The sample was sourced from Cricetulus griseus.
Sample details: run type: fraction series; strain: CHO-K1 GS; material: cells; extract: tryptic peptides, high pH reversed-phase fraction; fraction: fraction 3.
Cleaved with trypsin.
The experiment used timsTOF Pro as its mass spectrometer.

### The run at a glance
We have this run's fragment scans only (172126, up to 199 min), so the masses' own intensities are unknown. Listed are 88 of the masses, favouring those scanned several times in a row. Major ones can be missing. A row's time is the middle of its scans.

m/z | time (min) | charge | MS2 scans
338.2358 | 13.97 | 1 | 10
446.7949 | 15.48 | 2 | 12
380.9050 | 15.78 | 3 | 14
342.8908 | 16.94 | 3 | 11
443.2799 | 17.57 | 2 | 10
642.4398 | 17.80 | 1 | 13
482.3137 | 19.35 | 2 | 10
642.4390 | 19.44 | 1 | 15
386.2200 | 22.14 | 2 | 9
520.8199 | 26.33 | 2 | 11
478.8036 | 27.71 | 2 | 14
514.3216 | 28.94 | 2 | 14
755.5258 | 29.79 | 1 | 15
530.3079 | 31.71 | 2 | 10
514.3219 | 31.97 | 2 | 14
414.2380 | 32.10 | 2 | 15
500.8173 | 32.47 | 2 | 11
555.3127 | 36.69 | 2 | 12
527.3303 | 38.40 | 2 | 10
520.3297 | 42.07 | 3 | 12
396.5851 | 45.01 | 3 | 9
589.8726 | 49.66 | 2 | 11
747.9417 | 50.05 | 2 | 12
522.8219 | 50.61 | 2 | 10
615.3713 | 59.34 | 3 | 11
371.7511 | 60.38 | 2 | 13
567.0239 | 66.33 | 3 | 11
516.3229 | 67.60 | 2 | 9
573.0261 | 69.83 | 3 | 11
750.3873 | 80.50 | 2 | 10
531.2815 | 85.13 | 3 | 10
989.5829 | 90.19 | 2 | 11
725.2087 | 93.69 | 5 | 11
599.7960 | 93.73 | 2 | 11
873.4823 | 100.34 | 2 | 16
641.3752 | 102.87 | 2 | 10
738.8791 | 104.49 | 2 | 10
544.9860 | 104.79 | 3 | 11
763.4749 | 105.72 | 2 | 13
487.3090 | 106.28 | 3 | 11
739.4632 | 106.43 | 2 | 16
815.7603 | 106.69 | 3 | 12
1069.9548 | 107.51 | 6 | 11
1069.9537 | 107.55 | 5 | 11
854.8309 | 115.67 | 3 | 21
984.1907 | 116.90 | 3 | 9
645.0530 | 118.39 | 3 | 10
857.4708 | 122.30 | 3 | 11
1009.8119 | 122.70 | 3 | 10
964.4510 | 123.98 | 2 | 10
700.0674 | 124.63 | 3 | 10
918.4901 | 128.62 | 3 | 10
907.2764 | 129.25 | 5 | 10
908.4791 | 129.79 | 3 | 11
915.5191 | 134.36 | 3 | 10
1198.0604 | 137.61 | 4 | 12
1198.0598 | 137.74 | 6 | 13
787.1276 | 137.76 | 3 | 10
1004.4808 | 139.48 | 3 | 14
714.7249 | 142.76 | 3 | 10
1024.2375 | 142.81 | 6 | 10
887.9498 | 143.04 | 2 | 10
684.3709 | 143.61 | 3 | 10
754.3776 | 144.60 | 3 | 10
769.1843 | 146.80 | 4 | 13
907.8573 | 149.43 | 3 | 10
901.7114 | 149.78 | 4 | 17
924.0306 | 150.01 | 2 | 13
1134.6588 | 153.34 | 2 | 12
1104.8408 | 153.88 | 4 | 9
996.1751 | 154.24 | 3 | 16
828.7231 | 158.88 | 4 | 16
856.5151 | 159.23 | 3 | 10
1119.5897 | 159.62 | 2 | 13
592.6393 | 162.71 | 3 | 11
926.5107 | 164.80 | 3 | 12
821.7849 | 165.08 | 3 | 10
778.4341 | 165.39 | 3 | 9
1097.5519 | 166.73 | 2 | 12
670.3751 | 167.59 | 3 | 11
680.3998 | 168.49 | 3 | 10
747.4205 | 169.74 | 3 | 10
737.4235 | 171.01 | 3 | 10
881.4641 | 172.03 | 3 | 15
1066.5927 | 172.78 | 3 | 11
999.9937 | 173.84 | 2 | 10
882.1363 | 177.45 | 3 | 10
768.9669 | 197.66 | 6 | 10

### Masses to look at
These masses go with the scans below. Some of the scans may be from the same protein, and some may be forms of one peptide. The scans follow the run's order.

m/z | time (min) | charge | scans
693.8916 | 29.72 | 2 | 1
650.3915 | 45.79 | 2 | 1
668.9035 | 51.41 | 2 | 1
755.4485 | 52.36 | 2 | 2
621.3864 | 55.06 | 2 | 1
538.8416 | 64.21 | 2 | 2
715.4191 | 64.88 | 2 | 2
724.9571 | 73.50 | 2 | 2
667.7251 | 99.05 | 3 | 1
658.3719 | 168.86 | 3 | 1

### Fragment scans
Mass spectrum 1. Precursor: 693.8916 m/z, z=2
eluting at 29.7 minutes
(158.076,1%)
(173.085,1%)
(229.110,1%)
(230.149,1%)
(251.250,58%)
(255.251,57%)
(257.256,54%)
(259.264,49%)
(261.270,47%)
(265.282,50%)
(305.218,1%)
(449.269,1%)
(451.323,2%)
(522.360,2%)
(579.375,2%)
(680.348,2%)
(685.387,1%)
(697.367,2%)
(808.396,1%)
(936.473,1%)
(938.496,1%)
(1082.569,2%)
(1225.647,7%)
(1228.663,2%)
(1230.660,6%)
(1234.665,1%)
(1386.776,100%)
Interpretation: (+304.21)-GSSGSQGAK(+304.21), 90%
From: Treacle protein isoform X2 (Tcof1, A0A9J7GTW8)
Peak assignments: [(451.323, "y1 +K(+304.21)"), (522.360, "y2 +A"), (579.375, "y3 +G"), (449.269, "b2 +(+304.21)-GS"), (680.348, "b5 +SGS"), (808.396, "b6 +Q"), (936.473, "b8 +GA"), (685.387, "precursor-NH3^2"), (305.218, "intact tag")]

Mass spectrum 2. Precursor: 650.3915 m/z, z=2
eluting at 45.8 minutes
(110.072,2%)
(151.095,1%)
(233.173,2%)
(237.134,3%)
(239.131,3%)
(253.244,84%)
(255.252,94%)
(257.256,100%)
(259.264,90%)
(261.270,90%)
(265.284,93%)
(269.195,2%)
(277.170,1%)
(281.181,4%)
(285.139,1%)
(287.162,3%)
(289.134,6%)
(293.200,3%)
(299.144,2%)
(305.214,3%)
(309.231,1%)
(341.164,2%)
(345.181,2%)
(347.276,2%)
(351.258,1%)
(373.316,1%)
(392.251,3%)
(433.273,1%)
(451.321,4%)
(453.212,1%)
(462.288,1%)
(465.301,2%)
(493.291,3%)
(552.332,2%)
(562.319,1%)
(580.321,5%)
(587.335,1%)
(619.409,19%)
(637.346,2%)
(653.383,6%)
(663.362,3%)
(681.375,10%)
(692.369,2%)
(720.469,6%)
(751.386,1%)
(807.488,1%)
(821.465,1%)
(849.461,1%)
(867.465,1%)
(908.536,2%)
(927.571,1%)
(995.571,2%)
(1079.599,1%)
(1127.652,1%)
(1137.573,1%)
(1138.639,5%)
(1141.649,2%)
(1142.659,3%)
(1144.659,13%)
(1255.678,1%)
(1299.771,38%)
Interpretation: (+304.21)-STSTPAK(+304.21), 90%
From: Treacle protein isoform X2 (Tcof1, A0A9J7GTW8)
Peak assignments: [(451.321, "y1 +K(+304.21)"), (619.409, "y3 +PA"), (720.469, "y4 +T"), (807.488, "y5 +S"), (908.536, "y6 +T"), (392.251, "b1 +(+304.21)-S"), (493.291, "b2 +T"), (580.321, "b3 +S"), (681.375, "b4 +T"), (849.461, "b6 +PA"), (562.319, "b3-H2O"), (663.362, "b4-H2O"), (465.301, "a2"), (552.332, "a3"), (821.465, "a6"), (1299.771, "precursor"), (305.214, "intact tag")]

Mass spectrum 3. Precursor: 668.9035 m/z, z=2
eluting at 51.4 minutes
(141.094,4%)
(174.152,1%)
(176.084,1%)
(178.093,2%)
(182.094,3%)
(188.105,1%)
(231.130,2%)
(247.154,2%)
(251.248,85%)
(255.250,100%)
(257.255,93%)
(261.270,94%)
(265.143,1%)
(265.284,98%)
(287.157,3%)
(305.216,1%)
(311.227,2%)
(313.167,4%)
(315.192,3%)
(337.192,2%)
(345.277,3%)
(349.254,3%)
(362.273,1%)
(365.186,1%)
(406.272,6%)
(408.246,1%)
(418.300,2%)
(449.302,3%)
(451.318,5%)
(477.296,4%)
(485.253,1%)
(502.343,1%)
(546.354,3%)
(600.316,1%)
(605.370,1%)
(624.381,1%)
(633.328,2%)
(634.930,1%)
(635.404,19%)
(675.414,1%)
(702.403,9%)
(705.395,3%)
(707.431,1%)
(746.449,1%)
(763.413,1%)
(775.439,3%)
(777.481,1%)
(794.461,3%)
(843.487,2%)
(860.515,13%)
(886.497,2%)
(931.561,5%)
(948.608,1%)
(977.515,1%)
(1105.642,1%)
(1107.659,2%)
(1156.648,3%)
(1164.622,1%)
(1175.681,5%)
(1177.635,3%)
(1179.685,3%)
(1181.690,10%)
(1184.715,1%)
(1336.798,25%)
Interpretation: (+304.21)-TAPQPSK(+304.21), 50%
From: Treacle protein isoform X2 (Tcof1, A0A9J7GTW8), if the peptide is right
Peak assignments: [(451.318, "y1 +K(+304.21)"), (635.404, "y3 +PS"), (860.515, "y5 +PQ"), (931.561, "y6 +A"), (477.296, "b2 +(+304.21)-TA"), (702.403, "b4 +PQ"), (886.497, "b6 +PS"), (746.449, "y4-NH3"), (843.487, "y5-NH3"), (449.302, "a2"), (546.354, "a3"), (1336.798, "precursor"), (305.216, "intact tag")]

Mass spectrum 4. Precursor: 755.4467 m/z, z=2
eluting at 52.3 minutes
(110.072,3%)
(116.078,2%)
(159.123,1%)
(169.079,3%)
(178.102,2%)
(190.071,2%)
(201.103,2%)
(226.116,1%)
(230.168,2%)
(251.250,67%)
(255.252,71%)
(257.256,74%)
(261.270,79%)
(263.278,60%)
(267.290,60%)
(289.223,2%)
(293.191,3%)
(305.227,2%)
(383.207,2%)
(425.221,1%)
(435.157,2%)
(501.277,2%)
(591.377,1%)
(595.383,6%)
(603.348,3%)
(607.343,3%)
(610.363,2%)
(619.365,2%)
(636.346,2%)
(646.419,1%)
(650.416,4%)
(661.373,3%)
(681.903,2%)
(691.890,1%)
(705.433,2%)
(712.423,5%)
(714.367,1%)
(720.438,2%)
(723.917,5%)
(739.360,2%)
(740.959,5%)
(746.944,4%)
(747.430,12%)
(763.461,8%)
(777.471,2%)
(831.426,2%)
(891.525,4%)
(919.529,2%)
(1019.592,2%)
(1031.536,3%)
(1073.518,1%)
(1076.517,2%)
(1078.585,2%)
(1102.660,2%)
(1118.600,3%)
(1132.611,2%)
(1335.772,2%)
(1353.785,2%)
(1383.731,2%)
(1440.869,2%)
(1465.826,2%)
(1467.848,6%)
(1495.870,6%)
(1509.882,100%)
Interpretation: (+304.21)-SVQQPASGK(+304.21), 30%
From: Treacle protein isoform X2 (Tcof1, A0A9J7GTW8), if the peptide is right
Peak assignments: [(595.383, "y3 +SGK(+304.21)"), (763.461, "y5 +PA"), (891.525, "y6 +Q"), (1019.592, "y7 +Q"), (619.365, "b3 +(+304.21)-SVQ"), (747.430, "b4 +Q"), (591.377, "a3"), (746.944, "precursor-NH3^2"), (1509.882, "precursor")]

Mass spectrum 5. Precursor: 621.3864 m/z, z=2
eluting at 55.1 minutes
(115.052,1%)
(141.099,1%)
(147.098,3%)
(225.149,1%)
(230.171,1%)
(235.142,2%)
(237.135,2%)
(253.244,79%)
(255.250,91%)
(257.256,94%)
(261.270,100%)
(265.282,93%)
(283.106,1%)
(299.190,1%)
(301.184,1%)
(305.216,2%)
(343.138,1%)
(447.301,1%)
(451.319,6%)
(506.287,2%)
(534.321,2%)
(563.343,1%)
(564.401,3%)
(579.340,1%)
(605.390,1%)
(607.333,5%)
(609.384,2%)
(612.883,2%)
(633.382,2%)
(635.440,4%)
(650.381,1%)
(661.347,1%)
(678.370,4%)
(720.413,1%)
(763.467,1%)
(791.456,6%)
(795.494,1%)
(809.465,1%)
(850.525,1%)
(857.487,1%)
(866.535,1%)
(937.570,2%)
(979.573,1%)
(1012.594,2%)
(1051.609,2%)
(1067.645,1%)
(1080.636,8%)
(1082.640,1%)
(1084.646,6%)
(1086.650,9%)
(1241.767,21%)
Interpretation: (+304.21)-AASVSAK(+304.21), 90%
From: Treacle protein isoform X2 (Tcof1, A0A9J7GTW8)
Peak assignments: [(451.319, "y1 +K(+304.21)"), (609.384, "y3 +SA"), (795.494, "y5 +SV"), (866.535, "y6 +A"), (534.321, "b3 +(+304.21)-AAS"), (633.382, "b4 +V"), (720.413, "b5 +S"), (791.456, "b6 +A"), (605.390, "a4"), (763.467, "a6"), (612.883, "precursor-NH3^2"), (1241.767, "precursor"), (305.216, "intact tag")]

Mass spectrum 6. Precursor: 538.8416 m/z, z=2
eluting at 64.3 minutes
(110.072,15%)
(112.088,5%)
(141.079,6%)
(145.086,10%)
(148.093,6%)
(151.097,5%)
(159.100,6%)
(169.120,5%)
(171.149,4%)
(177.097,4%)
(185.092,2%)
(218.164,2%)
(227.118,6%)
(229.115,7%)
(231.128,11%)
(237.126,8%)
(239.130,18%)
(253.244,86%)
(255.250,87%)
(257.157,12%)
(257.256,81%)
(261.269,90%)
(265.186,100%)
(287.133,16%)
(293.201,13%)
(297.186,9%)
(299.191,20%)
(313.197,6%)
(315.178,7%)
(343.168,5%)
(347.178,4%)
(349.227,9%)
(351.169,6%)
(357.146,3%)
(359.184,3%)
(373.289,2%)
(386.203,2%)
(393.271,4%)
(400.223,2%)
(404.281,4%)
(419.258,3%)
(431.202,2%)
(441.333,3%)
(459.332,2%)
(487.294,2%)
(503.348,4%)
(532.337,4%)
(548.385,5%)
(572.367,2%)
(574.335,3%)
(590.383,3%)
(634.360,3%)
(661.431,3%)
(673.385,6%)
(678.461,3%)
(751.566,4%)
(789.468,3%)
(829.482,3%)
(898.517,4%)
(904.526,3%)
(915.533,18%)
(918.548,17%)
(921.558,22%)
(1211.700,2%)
Interpretation: (+304.21)-VVSAQIR, 80%; or (+304.21)-VVSAQLR, 10%
From: C-1-tetrahydrofolate synthase, cytoplasmic (A0A8C2QHC3)
Peak assignments for the first candidate: [(487.294, "y4"), (574.335, "y5 +S"), (404.281, "b1 +(+304.21)-V"), (503.348, "b2 +V"), (590.383, "b3 +S"), (661.431, "b4 +A"), (789.468, "b5 +Q"), (572.367, "b3-H2O"), (112.088, "imm. R-NH3")]

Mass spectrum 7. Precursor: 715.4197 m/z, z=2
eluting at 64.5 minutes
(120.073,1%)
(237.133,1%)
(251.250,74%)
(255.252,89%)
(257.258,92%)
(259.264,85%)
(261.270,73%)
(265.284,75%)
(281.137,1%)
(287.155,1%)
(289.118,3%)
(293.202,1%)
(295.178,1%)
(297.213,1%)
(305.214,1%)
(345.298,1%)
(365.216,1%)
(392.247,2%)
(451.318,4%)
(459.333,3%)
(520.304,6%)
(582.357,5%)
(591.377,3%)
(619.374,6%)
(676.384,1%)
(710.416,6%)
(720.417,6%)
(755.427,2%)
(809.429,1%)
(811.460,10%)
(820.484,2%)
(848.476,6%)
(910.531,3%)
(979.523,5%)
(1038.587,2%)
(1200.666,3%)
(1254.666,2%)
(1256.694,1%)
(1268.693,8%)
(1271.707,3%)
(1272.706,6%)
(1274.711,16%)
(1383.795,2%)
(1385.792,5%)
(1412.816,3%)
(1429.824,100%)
Interpretation: (+304.21)-SQVTQMK(+304.21), 90%
From: C-1-tetrahydrofolate synthase, cytoplasmic (A0A8C2QHC3)
Peak assignments: [(451.318, "y1 +K(+304.21)"), (582.357, "y2 +M"), (710.416, "y3 +Q"), (811.460, "y4 +T"), (910.531, "y5 +V"), (1038.587, "y6 +Q"), (392.247, "b1 +(+304.21)-S"), (520.304, "b2 +Q"), (619.374, "b3 +V"), (720.417, "b4 +T"), (848.476, "b5 +Q"), (979.523, "b6 +M"), (591.377, "a3"), (820.484, "a5"), (1429.824, "precursor"), (305.214, "intact tag")]

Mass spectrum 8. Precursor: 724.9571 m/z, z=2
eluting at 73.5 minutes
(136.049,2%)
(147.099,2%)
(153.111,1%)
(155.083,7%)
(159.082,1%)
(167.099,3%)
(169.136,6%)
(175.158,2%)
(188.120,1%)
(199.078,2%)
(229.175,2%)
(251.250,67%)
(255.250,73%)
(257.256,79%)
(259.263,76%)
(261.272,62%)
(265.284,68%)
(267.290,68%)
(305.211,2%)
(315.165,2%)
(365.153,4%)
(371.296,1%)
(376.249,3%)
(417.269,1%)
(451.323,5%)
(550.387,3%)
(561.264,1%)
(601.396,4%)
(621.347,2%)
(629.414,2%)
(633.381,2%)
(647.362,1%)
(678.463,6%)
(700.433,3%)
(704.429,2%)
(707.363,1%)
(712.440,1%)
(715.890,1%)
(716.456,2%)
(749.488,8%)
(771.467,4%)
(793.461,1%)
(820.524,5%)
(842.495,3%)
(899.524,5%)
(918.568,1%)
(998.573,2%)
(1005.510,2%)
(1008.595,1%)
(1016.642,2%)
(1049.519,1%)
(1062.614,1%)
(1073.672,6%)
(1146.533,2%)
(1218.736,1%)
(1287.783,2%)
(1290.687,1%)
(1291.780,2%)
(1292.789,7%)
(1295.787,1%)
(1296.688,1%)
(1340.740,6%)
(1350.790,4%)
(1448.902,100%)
Interpretation: (+304.21)-AGPVAAQVK(+304.21), 90%
From: Treacle protein isoform X2 (Tcof1, A0A9J7GTW8)
Peak assignments: [(451.323, "y1 +K(+304.21)"), (550.387, "y2 +V"), (749.488, "y4 +AQ"), (820.524, "y5 +A"), (1016.642, "y7 +PV"), (1073.672, "y8 +G"), (376.249, "b1 +(+304.21)-A"), (700.433, "b5"), (771.467, "b6 +A"), (899.524, "b7 +Q"), (716.456, "precursor-NH3^2"), (1448.902, "precursor")]

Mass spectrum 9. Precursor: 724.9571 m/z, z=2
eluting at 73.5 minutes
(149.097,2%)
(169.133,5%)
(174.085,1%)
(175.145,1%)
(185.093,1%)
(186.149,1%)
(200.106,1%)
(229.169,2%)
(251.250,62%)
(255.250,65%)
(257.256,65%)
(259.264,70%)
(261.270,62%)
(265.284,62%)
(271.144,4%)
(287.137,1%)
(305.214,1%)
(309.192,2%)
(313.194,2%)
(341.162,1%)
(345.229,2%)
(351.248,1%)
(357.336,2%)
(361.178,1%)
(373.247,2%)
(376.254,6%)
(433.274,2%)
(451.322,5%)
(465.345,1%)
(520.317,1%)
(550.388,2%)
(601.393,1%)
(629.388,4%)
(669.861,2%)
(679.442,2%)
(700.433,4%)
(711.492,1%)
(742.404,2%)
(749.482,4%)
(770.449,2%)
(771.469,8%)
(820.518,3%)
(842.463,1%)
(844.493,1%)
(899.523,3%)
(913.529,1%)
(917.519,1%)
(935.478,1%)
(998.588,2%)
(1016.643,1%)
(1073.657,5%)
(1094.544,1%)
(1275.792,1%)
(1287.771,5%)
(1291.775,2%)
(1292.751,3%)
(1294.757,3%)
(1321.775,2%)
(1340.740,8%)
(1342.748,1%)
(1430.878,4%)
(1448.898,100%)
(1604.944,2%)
Same precursor as scan 8 and at about the same time. Shared peaks include that scan's b6, b7, y1, y2, y4, y5, y7 and y8.
Interpretation: (+304.21)-AGPVAAQVK(+304.21), 90%
From: Treacle protein isoform X2 (Tcof1, A0A9J7GTW8)
Peak assignments: [(451.322, "y1 +K(+304.21)"), (550.388, "y2 +V"), (749.482, "y4 +AQ"), (820.518, "y5 +A"), (1016.643, "y7 +PV"), (1073.657, "y8 +G"), (376.254, "b1 +(+304.21)-A"), (433.274, "b2 +G"), (629.388, "b4 +PV"), (700.433, "b5 +A"), (771.469, "b6 +A"), (899.523, "b7 +Q"), (998.588, "b8 +V"), (1448.898, "precursor"), (305.214, "intact tag")]

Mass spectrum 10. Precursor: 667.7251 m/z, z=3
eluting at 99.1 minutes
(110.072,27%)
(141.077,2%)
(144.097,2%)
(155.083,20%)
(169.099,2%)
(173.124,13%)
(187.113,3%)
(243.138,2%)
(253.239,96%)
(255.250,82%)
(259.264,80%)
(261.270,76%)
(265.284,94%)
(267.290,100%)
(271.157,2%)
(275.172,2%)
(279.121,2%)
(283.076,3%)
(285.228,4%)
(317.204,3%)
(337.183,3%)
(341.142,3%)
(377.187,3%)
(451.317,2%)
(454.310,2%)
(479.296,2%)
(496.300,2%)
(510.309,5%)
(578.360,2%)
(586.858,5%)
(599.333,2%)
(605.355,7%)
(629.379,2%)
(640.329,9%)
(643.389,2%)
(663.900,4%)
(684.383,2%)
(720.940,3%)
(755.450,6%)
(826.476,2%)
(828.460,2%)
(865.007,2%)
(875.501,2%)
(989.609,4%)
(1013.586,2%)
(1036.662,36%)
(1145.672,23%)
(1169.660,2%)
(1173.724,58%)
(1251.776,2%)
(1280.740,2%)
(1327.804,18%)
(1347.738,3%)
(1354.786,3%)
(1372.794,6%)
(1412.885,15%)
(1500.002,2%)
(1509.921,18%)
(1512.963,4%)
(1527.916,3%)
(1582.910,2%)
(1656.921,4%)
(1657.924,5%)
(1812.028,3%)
Interpretation: no reliable match

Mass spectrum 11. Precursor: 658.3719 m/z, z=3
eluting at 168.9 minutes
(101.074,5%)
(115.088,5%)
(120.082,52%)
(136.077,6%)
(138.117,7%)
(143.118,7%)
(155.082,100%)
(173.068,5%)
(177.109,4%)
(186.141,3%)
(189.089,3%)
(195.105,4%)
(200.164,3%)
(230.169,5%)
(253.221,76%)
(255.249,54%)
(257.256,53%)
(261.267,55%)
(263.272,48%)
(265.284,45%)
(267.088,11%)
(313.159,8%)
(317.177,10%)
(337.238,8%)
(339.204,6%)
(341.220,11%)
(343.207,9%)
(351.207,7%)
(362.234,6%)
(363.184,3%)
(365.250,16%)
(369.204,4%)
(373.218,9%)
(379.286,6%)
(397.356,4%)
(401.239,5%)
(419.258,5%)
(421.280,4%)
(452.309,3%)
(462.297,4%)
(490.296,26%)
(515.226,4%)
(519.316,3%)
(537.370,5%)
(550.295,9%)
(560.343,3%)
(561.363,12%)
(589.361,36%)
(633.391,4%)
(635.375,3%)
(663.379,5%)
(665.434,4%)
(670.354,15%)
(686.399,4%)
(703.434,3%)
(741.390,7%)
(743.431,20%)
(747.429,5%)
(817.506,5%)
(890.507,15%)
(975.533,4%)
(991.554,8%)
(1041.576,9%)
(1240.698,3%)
Interpretation: (+304.21)-GQVPGFTPGLAILQVGD, 55%
From: C-1-tetrahydrofolate synthase, cytoplasmic (A0A8C2QHC3), if the peptide is right
Peak assignments: [(362.234, "b1 +(+304.21)-G"), (490.296, "b2 +Q"), (589.361, "b3 +V"), (743.431, "b5 +PG"), (890.507, "b6 +F"), (991.554, "b7 +T"), (1240.698, "b10-H2O"), (462.297, "a2"), (561.363, "a3"), (339.204, "internal-PGLA"), (341.220, "internal-LQV"), (120.082, "imm. F")]

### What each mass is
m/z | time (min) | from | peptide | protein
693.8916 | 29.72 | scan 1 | (+304.21)-GSSGSQGAK(+304.21) | Tcof1
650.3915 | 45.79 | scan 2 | (+304.21)-STSTPAK(+304.21) | Tcof1
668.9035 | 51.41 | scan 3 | (+304.21)-TAPQPSK(+304.21) (uncertain) | Tcof1, if the peptide is right
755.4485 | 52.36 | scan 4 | (+304.21)-SVQQPASGK(+304.21) (only a guess) | Tcof1, if the peptide is right
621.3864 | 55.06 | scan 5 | (+304.21)-AASVSAK(+304.21) | Tcof1
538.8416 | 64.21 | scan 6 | (+304.21)-VVSAQIR (I or L uncertain) | C-1-tetrahydrofolate synthase, cytoplasmic (A0A8C2QHC3)
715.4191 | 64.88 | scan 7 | (+304.21)-SQVTQMK(+304.21) | C-1-tetrahydrofolate synthase, cytoplasmic (A0A8C2QHC3)
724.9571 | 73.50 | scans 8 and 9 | (+304.21)-AGPVAAQVK(+304.21) | Tcof1
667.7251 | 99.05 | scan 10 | unlabelled | -
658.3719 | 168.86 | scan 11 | (+304.21)-GQVPGFTPGLAILQVGD (uncertain) | C-1-tetrahydrofolate synthase, cytoplasmic (A0A8C2QHC3), if the peptide is right

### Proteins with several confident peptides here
- Scans 1, 2, 5, 8 and 9: 4 peptides of Treacle protein isoform X2 (Tcof1, A0A9J7GTW8). These scans cover residues 301-307, 373-379, 516-524 and 1253-1261 of its 1348 residues. Scans 3 and 4 may belong here too.
- Scans 6 and 7: 2 peptides of C-1-tetrahydrofolate synthase, cytoplasmic (A0A8C2QHC3). These scans cover residues 11-17 and 22-28 of its 936 residues. Scan 11 may belong here too.